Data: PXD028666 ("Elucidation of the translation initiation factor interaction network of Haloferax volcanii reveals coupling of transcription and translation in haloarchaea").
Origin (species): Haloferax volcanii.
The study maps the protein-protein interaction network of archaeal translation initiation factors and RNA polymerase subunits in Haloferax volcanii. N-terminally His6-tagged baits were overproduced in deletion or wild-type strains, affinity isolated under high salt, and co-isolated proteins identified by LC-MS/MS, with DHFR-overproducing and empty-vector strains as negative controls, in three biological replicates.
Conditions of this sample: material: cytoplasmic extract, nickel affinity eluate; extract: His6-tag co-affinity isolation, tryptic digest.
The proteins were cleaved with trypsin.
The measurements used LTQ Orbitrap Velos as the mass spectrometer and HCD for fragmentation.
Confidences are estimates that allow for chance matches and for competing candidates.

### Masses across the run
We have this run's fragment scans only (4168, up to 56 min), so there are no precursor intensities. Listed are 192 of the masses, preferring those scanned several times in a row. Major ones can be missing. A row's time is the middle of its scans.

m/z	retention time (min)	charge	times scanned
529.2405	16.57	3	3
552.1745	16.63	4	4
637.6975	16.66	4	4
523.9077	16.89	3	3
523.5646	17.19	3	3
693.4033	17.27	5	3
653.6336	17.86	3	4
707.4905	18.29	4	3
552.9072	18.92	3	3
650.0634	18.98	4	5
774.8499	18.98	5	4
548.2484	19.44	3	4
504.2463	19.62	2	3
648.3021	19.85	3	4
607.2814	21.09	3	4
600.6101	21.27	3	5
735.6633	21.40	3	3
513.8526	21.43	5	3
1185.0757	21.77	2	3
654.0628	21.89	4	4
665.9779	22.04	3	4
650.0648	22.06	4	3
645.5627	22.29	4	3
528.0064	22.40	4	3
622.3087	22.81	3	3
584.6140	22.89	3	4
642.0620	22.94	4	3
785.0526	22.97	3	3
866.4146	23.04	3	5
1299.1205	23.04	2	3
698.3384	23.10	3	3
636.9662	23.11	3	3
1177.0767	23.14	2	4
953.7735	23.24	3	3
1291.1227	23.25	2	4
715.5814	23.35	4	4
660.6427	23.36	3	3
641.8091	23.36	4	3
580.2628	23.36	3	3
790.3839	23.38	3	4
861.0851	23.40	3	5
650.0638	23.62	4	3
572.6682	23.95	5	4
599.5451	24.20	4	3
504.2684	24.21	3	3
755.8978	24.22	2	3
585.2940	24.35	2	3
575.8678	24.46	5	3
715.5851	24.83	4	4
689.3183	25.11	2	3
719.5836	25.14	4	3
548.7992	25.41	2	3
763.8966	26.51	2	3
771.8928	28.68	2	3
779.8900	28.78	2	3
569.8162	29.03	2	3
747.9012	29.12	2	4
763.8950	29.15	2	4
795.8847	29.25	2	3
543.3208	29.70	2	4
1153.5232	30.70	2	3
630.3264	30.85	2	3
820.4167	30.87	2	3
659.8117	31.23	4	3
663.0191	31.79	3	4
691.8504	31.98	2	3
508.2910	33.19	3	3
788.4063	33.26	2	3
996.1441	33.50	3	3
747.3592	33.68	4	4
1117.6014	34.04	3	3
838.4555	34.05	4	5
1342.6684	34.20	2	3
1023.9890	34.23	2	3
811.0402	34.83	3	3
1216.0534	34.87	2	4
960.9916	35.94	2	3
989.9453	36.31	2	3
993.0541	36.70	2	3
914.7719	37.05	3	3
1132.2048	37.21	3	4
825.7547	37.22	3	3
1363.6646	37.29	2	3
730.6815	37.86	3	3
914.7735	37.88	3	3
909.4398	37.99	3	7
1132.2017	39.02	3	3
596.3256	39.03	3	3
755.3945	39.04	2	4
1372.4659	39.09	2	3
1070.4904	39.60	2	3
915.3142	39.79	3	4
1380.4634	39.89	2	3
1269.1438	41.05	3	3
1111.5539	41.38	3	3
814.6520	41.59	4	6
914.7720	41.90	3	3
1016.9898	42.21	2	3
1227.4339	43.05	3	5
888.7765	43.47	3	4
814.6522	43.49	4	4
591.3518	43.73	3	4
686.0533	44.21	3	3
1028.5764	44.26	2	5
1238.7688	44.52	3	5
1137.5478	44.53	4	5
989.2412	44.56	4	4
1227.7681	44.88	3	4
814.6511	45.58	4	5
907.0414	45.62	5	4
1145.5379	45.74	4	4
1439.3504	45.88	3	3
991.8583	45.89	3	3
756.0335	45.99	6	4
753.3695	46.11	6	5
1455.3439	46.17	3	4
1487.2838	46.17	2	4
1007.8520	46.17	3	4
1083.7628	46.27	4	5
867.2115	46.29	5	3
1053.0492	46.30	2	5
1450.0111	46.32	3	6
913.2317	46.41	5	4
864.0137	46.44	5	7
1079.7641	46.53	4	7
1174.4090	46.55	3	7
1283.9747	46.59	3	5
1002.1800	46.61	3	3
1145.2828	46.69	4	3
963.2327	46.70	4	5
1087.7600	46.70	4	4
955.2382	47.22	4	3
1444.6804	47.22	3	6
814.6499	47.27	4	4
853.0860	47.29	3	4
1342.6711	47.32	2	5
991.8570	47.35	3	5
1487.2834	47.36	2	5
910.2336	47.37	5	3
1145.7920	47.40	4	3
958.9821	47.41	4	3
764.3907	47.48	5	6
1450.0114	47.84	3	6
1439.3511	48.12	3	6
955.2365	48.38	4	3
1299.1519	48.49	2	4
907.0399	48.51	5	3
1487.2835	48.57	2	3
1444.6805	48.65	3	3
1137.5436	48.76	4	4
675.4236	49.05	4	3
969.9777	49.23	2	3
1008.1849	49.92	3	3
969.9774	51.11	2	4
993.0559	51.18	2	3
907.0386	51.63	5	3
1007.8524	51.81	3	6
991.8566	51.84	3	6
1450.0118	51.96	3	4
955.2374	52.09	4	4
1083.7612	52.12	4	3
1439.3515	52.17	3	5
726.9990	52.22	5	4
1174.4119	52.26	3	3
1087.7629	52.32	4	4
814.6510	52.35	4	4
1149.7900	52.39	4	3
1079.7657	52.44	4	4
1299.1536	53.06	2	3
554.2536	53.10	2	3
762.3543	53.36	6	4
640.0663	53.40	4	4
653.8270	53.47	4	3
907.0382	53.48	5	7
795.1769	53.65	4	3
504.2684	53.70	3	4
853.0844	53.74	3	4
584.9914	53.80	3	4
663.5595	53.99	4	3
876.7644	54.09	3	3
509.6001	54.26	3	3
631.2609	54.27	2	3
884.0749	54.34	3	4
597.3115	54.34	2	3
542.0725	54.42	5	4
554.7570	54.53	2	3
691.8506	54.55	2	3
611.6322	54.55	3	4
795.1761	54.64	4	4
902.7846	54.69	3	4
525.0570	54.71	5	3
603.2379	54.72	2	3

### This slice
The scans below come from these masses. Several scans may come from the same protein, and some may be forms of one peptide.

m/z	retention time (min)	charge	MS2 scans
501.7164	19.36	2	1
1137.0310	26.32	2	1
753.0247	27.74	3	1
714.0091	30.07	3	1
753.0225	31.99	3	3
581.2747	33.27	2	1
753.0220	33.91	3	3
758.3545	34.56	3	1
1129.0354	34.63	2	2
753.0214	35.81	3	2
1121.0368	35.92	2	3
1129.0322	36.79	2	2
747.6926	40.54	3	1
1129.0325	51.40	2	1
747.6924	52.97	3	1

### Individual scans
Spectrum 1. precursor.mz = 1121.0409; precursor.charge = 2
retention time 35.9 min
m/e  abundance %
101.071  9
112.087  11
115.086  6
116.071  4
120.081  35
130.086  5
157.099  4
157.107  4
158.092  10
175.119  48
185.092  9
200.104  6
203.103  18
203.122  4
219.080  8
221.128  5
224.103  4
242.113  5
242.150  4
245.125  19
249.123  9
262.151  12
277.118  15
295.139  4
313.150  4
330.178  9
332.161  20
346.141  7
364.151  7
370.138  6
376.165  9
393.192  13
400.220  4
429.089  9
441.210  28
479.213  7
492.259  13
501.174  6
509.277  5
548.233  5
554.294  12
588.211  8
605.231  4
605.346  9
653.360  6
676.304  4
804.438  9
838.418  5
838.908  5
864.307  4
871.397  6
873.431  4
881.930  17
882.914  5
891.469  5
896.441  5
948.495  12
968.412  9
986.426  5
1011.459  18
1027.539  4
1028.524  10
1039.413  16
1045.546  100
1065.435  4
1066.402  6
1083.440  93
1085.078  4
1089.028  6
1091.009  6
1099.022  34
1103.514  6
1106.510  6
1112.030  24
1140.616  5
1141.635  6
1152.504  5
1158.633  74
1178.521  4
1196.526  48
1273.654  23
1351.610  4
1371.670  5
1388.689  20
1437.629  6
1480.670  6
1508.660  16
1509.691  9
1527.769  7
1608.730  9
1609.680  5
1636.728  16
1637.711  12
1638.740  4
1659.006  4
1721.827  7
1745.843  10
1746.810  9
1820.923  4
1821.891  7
Candidates, best first:
* TTFESMRDDLPGSAQIVMSR - 0.99
Protein: Dihydrofolate reductase HdrA (hdrA, P15093)
Fragment matches:
175.119	y1+
262.151	y2+
393.192	y3+
492.259	y4+
605.346	y5+
804.438	y7+
891.469	y8+
948.495	y9+
1045.546	y10+
1158.633	y11+
1273.654	y12+
1388.689	y13+
838.418	y15++
881.930	y16++
203.103	b2+
479.213	b4+
968.412	b8+
1083.440	b9+
1196.526	b10+
1437.629	b13+
1508.660	b14+
1636.728	b15+
157.107	y1-H2O+
158.092	y1-NH3+
245.125	y2-NH3+
376.165	y3-NH3+
1027.539	y10-H2O+
1028.524	y10-NH3+
1140.616	y11-H2O+
1371.670	y13-NH3+
1527.769	y14-NH3+
1745.843	y16-NH3+
185.092	b2-H2O+
332.161	b3-H2O+
548.233	b5-H2O+
1065.435	b9-H2O+
1066.402	b9-NH3+
1178.521	b10-H2O+
1480.670	a14+
1608.730	a15+
1112.030	p-H2O++
200.104	AQ internal
219.080	SM internal
221.128	TF-CO internal
224.103	PGS-H2O internal
242.113	PGS internal
242.150	QI internal
249.123	TF internal
277.118	FE internal
313.150	PGSA internal
346.141	FES-H2O internal
364.151	FES internal
400.220	SAQI internal
441.210	PGSAQ internal
554.294	PGSAQI internal
101.071	Q immonium
112.087	R-NH3 immonium
120.081	F immonium

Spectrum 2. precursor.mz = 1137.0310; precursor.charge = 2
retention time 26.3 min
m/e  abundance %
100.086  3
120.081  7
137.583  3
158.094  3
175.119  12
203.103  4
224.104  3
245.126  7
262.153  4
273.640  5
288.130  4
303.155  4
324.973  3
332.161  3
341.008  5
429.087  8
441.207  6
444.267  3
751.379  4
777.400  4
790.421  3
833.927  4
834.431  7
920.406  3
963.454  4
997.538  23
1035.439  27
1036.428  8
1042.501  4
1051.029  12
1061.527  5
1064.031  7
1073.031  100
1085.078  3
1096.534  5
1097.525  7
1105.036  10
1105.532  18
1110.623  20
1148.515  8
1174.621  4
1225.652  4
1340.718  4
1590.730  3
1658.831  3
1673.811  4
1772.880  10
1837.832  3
Compared with scan 1, the neutral mass is about 31.98 Da heavier. Shared peaks include that scan's b2+, y1+ and y2+.
Candidates, best first:
* TTFESM[+15.9949]RDDLPGSAQIVM[+15.9949]SR - 0.90
Protein: Dihydrofolate reductase HdrA (hdrA, P15093)
Fragment matches:
175.119	y1+
262.153	y2+
1061.527	y10+
1174.621	y11+
203.103	b2+
158.094	y1-NH3+
245.126	y2-NH3+
997.538	y10-CH4SO+
1110.623	y11-CH4SO+
1225.652	y12-CH4SO+
332.161	b3-H2O+
920.406	b8-CH4SO+
1035.439	b9-CH4SO+
1148.515	b10-CH4SO+
1105.036	p-CH4SO++
120.081	F immonium
1105.532	p-CH4SO++ 13C

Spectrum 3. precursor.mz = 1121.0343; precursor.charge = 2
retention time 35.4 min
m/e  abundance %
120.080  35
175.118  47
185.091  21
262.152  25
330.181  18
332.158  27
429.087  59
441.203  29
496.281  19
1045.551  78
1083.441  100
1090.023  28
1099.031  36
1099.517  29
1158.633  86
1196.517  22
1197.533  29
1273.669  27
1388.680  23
The same precursor as scan 1. Shared peaks include that scan's b9+, b10+, y1+, y2+, y10+, y11+, y12+ and y13+.
Candidates, best first:
* TTFESMRDDLPGSAQIVMSR - 0.90
Protein: Dihydrofolate reductase HdrA (hdrA, P15093)
Fragment matches:
175.118	y1+
262.152	y2+
1045.551	y10+
1158.633	y11+
1273.669	y12+
1388.680	y13+
1083.441	b9+
1196.517	b10+
185.091	b2-H2O+
332.158	b3-H2O+
120.080	F immonium

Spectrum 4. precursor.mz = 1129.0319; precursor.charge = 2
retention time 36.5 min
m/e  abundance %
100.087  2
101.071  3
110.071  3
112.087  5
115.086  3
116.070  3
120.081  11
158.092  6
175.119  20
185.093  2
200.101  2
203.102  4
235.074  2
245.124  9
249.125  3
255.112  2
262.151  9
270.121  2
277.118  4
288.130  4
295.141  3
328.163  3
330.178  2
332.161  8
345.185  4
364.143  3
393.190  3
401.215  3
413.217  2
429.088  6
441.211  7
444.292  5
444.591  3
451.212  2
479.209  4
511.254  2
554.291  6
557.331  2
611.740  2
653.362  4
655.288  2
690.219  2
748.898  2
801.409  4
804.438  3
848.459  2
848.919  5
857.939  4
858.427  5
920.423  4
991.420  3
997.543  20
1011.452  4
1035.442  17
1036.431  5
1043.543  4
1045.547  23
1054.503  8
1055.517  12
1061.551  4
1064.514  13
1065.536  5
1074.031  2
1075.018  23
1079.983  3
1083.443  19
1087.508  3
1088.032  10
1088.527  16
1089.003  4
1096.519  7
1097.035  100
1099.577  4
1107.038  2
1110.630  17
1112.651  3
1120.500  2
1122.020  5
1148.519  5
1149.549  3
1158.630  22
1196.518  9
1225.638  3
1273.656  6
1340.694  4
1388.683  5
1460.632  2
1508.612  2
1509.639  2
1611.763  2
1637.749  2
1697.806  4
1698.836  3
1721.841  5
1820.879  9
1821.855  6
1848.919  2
Compared with scan 2, the neutral mass is about 16.00 Da lighter. The peaks in common include scan 2's b2+, y1+ and y2+. Shifted by that mass: scan 2's y10+ to 1045.547, y11+ to 1158.630.
Candidates, best first:
* TTFESM[+15.9949]RDDLPGSAQIVMSR - 0.99
Protein: Dihydrofolate reductase HdrA (hdrA, P15093)
Fragment matches:
175.119	y1+
262.151	y2+
393.190	y3+
804.438	y7+
1045.547	y10+
1158.630	y11+
1273.656	y12+
1388.683	y13+
203.102	b2+
479.209	b4+
655.288	b11++
158.092	y1-NH3+
245.124	y2-NH3+
185.093	b2-H2O+
332.161	b3-H2O+
1035.442	b9-CH4SO+
1148.519	b10-CH4SO+
1097.035	p-CH4SO++
441.211	PGSAQ internal
554.291	PGSAQI internal
101.071	Q immonium
112.087	R-NH3 immonium
120.081	F immonium

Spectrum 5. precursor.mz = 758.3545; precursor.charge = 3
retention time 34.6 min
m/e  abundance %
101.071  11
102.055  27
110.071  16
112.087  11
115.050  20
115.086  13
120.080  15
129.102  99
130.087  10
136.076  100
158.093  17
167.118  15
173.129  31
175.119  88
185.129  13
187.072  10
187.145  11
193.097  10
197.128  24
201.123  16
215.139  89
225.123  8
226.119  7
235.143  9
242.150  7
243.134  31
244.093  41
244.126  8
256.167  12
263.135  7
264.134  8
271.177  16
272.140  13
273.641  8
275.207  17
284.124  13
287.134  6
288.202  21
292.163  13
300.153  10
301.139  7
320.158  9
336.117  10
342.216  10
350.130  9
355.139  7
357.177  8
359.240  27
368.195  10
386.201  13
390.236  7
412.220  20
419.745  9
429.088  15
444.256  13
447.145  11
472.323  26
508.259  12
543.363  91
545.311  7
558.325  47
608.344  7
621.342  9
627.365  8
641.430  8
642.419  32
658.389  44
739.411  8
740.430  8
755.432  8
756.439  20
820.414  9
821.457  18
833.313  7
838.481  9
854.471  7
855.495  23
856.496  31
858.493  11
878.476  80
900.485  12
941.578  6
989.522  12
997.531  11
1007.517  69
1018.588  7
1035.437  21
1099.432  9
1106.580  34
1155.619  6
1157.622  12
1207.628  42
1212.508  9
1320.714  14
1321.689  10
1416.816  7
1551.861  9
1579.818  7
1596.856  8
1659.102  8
Candidates, best first:
* TTFESM[+15.9949]RDDLPGSAQIVM[+15.9949]SR - 0.90
Protein: Dihydrofolate reductase HdrA (hdrA, P15093)
Fragment matches:
175.119	y1+
508.259	y4+
621.342	y5+
1099.432	b9+
1212.508	b10+
158.093	y1-NH3+
444.256	y4-CH4SO+
756.439	y7-CH4SO+
900.485	y9-CH4SO+
1035.437	b9-CH4SO+
101.071	Q immonium
102.055	E immonium
112.087	R-NH3 immonium
120.080	F immonium

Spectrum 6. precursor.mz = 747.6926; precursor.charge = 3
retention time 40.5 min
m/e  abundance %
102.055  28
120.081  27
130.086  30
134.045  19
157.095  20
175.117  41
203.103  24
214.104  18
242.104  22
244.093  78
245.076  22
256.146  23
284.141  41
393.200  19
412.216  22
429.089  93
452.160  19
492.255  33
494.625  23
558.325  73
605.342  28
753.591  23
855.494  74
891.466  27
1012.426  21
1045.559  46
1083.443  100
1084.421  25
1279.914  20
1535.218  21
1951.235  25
Same neutral mass as scan 3, in a different charge state, but 5 min later. Shared peaks include scan 3's b9+, y1+ and y10+.
Candidates, best first:
* TTFESMRDDLPGSAQIVMSR - 0.90
Protein: Dihydrofolate reductase HdrA (hdrA, P15093)
Fragment matches:
175.117	y1+
492.255	y4+
605.342	y5+
891.466	y8+
1045.559	y10+
203.103	b2+
1083.443	b9+
102.055	E immonium
120.081	F immonium

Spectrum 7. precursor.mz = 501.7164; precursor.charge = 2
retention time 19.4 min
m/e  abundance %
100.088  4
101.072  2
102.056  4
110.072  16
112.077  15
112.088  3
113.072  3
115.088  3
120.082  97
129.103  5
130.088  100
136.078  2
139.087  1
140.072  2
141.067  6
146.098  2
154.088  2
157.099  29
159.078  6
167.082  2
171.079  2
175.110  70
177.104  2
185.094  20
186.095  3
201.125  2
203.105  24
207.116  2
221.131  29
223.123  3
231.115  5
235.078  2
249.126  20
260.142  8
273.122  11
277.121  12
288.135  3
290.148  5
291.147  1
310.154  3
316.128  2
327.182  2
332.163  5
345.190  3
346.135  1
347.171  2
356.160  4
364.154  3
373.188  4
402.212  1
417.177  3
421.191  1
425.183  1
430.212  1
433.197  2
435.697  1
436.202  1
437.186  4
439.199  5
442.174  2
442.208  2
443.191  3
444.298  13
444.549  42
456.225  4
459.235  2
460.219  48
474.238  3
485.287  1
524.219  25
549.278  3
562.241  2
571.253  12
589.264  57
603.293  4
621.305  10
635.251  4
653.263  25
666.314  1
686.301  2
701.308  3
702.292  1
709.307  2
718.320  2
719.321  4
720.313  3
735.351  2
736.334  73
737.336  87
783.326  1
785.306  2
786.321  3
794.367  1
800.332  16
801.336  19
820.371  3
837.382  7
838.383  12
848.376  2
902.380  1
Candidates, best first:
* TTFESM[+15.9949]RD - 0.99
Protein: Dihydrofolate reductase HdrA (hdrA, P15093)
Fragment matches:
290.148	y2+
437.186	y3+
524.219	y4+
653.263	y5+
800.332	y6+
203.105	b2+
273.122	y2-NH3+
373.188	y3-CH4SO+
460.219	y4-CH4SO+
589.264	y5-CH4SO+
635.251	y5-H2O+
736.334	y6-CH4SO+
837.382	y7-CH4SO+
185.094	b2-H2O+
332.163	b3-H2O+
175.110	a2+
364.154	FES internal
102.056	E immonium
112.088	R-NH3 immonium
120.082	F immonium

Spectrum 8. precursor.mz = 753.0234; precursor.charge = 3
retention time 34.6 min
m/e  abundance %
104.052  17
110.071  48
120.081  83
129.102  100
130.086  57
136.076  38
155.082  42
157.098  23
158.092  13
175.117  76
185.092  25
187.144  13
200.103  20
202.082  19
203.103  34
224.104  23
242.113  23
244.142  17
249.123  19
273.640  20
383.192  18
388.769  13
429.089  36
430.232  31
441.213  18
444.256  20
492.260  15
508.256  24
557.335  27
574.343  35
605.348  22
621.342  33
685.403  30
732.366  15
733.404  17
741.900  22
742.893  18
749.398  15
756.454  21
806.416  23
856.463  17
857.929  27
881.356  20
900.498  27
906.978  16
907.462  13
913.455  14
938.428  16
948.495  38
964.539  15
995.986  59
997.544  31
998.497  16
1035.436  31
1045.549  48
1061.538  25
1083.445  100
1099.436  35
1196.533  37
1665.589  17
Relative to scan 5, the neutral mass is about 15.99 Da lighter. Recurring here: scan 5's y1+, y4+ and y5+. Shifted by that mass: that scan's b9+ to 1083.445, b10+ to 1196.533.
Candidates, best first:
* TTFESMRDDLPGSAQIVM[+15.9949]SR - 0.80
* TTFESM[+15.9949]RDDLPGSAQIVMSR - 0.05
Protein: Dihydrofolate reductase HdrA (hdrA, P15093)
Fragment matches under the best match:
175.117	y1+
508.256	y4+
621.342	y5+
749.398	y6+
907.462	y8+
1061.538	y10+
203.103	b2+
1083.445	b9+
1196.533	b10+
158.092	y1-NH3+
244.142	y2-H2O+
444.256	y4-CH4SO+
685.403	y6-CH4SO+
732.366	y6-NH3+
997.544	y10-CH4SO+
185.092	b2-H2O+
224.104	PGS-H2O internal
242.113	PGS internal
383.192	DLPG internal
441.213	PGSAQ internal
104.052	M immonium
120.081	F immonium

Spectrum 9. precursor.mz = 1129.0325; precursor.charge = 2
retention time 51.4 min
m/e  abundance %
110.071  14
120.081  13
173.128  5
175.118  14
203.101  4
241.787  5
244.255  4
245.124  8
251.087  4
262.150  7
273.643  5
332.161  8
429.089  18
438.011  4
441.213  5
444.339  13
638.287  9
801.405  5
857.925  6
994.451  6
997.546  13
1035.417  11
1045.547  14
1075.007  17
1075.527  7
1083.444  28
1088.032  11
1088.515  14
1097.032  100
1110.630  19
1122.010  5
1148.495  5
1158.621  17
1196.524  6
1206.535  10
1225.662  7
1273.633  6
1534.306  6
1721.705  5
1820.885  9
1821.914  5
Same precursor as scan 4, but 15 min later. Recurring here: that scan's b2+, y1+, y2+, y10+, y11+ and y12+.
Candidates, best first:
* TTFESM[+15.9949]RDDLPGSAQIVMSR - 0.85
Protein: Dihydrofolate reductase HdrA (hdrA, P15093)
Fragment matches:
175.118	y1+
262.150	y2+
1045.547	y10+
1158.621	y11+
1273.633	y12+
203.101	b2+
245.124	y2-NH3+
332.161	b3-H2O+
1097.032	p-CH4SO++
120.081	F immonium

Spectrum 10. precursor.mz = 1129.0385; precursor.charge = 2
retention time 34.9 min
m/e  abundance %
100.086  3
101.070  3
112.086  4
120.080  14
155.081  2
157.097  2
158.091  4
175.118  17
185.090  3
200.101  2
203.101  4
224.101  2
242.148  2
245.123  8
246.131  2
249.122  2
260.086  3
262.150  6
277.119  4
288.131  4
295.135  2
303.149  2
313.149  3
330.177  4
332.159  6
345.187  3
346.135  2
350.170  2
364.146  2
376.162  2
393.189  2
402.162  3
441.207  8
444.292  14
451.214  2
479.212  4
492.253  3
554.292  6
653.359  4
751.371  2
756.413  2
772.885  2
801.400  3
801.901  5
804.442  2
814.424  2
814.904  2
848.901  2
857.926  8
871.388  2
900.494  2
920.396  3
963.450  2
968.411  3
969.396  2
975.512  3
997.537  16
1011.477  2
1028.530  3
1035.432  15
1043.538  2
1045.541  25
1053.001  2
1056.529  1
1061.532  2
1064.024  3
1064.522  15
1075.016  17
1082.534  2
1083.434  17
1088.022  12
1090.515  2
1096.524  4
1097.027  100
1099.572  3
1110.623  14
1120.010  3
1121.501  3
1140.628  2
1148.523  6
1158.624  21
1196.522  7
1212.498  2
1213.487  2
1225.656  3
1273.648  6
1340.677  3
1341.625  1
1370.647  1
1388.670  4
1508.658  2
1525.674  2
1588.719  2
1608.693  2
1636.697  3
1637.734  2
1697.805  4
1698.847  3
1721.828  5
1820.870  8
The same precursor as scan 9, but 17 min earlier. The peaks in common include that scan's b2+, y1+, y2+, y10+, y11+ and y12+.
Candidates, best first:
* TTFESM[+15.9949]RDDLPGSAQIVMSR - 0.99
Protein: Dihydrofolate reductase HdrA (hdrA, P15093)
Fragment matches:
175.118	y1+
262.150	y2+
393.189	y3+
492.253	y4+
804.442	y7+
1045.541	y10+
1158.624	y11+
1273.648	y12+
1388.670	y13+
772.885	y14++
203.101	b2+
350.170	b3+
479.212	b4+
1212.498	b10+
158.091	y1-NH3+
245.123	y2-NH3+
376.162	y3-NH3+
1028.530	y10-NH3+
1140.628	y11-H2O+
1370.647	y13-H2O+
185.090	b2-H2O+
332.159	b3-H2O+
1035.432	b9-CH4SO+
1588.719	b15-CH4SO+
451.214	a4+
1097.027	p-CH4SO++
1120.010	p-H2O++
313.149	PGSA internal
346.135	FES-H2O internal
364.146	FES internal
441.207	PGSAQ internal
554.292	PGSAQI internal
101.070	Q immonium
112.086	R-NH3 immonium
120.080	F immonium

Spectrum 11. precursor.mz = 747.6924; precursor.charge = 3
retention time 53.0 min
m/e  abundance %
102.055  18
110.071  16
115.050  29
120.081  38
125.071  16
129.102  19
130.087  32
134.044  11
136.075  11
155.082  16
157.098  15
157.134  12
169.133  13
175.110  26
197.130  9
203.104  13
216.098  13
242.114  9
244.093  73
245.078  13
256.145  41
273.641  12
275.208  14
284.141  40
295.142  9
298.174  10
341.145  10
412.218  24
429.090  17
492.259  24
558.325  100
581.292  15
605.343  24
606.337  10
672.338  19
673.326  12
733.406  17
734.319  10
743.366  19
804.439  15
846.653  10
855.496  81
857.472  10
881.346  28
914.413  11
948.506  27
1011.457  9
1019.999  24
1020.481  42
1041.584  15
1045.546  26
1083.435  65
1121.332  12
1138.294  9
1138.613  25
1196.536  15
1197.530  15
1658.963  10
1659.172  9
Same precursor as scan 6, but 12 min later. The peaks in common include that scan's b2+, b9+, y4+, y5+ and y10+.
Candidates, best first:
* TTFESMRDDLPGSAQIVMSR - 0.90
Protein: Dihydrofolate reductase HdrA (hdrA, P15093)
Fragment matches:
492.259	y4+
605.343	y5+
733.406	y6+
804.439	y7+
948.506	y9+
1045.546	y10+
1019.999	y18++
203.104	b2+
1083.435	b9+
1196.536	b10+
1011.457	y18-NH3++
175.110	a2+
216.098	GSA internal
242.114	PGS internal
102.055	E immonium
120.081	F immonium
1197.530	b10+ 13C

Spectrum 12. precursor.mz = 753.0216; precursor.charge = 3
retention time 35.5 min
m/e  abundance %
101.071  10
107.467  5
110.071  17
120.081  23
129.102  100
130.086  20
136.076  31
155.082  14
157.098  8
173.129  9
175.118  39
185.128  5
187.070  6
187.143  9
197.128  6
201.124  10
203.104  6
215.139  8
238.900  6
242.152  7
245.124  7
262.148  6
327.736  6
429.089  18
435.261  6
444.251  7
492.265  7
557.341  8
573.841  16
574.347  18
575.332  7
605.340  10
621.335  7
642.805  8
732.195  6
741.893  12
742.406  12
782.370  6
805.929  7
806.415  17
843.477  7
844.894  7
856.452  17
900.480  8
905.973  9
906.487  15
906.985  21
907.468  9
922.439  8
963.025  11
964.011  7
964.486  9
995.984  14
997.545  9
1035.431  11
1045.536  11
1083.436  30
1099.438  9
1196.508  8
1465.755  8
The same neutral mass as scan 4, in a different charge state. A modification may sit on another residue here, which would move the fragments between the two sites. The peaks in common include that scan's b2+, y1+ and y2+.
Candidates, best first:
* TTFESMRDDLPGSAQIVM[+15.9949]SR - 0.85
Protein: Dihydrofolate reductase HdrA (hdrA, P15093)
Fragment matches:
175.118	y1+
262.148	y2+
621.335	y5+
907.468	y8+
964.486	y9+
203.104	b2+
1083.436	b9+
1196.508	b10+
245.124	y2-NH3+
444.251	y4-CH4SO+
557.341	y5-CH4SO+
900.480	y9-CH4SO+
101.071	Q immonium
120.081	F immonium

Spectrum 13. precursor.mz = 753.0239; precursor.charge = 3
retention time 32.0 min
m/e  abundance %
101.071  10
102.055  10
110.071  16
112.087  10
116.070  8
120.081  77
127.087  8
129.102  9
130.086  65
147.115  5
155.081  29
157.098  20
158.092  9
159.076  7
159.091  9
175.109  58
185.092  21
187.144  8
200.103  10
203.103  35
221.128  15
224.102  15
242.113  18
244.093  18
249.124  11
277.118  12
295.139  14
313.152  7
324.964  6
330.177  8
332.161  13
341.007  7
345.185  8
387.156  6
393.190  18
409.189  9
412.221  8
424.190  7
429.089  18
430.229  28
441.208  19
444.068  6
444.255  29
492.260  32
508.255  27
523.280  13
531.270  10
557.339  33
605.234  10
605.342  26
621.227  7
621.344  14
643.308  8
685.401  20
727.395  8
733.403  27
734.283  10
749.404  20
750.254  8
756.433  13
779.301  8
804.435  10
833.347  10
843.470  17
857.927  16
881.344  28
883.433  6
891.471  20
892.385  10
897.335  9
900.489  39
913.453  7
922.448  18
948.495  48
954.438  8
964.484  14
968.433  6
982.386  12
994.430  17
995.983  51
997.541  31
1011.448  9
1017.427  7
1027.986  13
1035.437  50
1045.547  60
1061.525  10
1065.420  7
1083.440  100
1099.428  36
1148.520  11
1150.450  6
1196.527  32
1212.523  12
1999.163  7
Same neutral mass as scan 4, in a different charge state, but 5 min earlier. The peaks in common include scan 4's b2+, y3+, y7+ and y10+.
Candidates, best first:
* TTFESM[+15.9949]RDDLPGSAQIVMSR - 0.99
Protein: Dihydrofolate reductase HdrA (hdrA, P15093)
Fragment matches:
393.190	y3+
492.260	y4+
605.342	y5+
733.403	y6+
804.435	y7+
891.471	y8+
948.495	y9+
1045.547	y10+
523.280	y10++
1027.986	y18++
203.103	b2+
1099.428	b9+
1212.523	b10+
158.092	y1-NH3+
995.983	y18-CH4SO++
185.092	b2-H2O+
332.161	b3-H2O+
1035.437	b9-CH4SO+
1148.520	b10-CH4SO+
175.109	a2+
224.102	PGS-H2O internal
242.113	PGS internal
313.152	PGSA internal
441.208	PGSAQ internal
101.071	Q immonium
102.055	E immonium
112.087	R-NH3 immonium
120.081	F immonium

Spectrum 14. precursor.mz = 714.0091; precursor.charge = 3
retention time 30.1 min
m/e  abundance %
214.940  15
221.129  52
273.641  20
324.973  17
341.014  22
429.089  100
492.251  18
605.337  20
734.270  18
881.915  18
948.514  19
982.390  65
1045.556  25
Against scan 11, the neutral mass is about 101.05 Da lighter. The peaks in common include scan 11's y4+, y5+ and y10+. Shifted by that mass: that scan's b9+ to 982.390 (b8+ here).
Candidates, best first:
* TFESMRDDLPGSAQIVMSR - 0.90
Protein: Dihydrofolate reductase HdrA (hdrA, P15093)
Fragment matches:
492.251	y4+
605.337	y5+
1045.556	y10+
881.915	y16++
982.390	b8+
221.129	a2+

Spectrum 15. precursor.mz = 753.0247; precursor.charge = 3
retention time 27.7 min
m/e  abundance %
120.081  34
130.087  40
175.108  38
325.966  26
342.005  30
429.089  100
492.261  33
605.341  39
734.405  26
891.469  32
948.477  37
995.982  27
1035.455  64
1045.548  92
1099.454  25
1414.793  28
The same precursor as scan 13, but 4 min earlier. Recurring here: scan 13's y4+, y5+, y8+, y9+ and y10+.
Candidates, best first:
* TTFESM[+15.9949]RDDLPGSAQIVMSR - 0.90
Protein: Dihydrofolate reductase HdrA (hdrA, P15093)
Fragment matches:
492.261	y4+
605.341	y5+
891.469	y8+
948.477	y9+
1045.548	y10+
1099.454	b9+
175.108	a2+
120.081	F immonium

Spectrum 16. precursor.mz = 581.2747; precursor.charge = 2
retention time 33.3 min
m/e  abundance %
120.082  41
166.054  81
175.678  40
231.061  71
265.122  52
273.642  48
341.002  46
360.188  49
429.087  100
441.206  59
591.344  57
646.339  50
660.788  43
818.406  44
Candidates, best first:
* DDLPGSAQIVM[+15.9949] - 0.99
Protein: Dihydrofolate reductase HdrA (hdrA, P15093)
Fragment matches:
166.054	y1+
265.122	y2+
818.406	y8+
231.061	b2+
441.206	PGSAQ internal

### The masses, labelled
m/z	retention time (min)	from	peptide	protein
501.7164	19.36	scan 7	TTFESM[+15.9949]RD	hdrA
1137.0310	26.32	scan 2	TTFESM[+15.9949]RDDLPGSAQIVM[+15.9949]SR	hdrA
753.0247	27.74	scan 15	TTFESM[+15.9949]RDDLPGSAQIVMSR	hdrA
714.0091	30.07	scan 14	TFESMRDDLPGSAQIVMSR	hdrA
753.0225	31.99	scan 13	TTFESM[+15.9949]RDDLPGSAQIVMSR	hdrA
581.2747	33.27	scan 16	DDLPGSAQIVM[+15.9949]	hdrA
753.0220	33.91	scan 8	TTFESMRDDLPGSAQIVM[+15.9949]SR (site uncertain)	hdrA
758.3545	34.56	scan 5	TTFESM[+15.9949]RDDLPGSAQIVM[+15.9949]SR	hdrA
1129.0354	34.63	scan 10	TTFESM[+15.9949]RDDLPGSAQIVMSR	hdrA
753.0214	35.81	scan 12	TTFESMRDDLPGSAQIVM[+15.9949]SR	hdrA
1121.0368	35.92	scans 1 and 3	TTFESMRDDLPGSAQIVMSR	hdrA
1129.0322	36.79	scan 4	TTFESM[+15.9949]RDDLPGSAQIVMSR	hdrA
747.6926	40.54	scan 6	TTFESMRDDLPGSAQIVMSR	hdrA
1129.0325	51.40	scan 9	TTFESM[+15.9949]RDDLPGSAQIVMSR	hdrA
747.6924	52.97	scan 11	TTFESMRDDLPGSAQIVMSR	hdrA

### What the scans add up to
- Scans 1, 2, 3, 4, 5, 6, 7, 8, 9, 10, 11, 12, 13, 14, 15 and 16: 4 peptides of Dihydrofolate reductase HdrA (hdrA, P15093). These scans cover residues 47-66 of its 162 residues.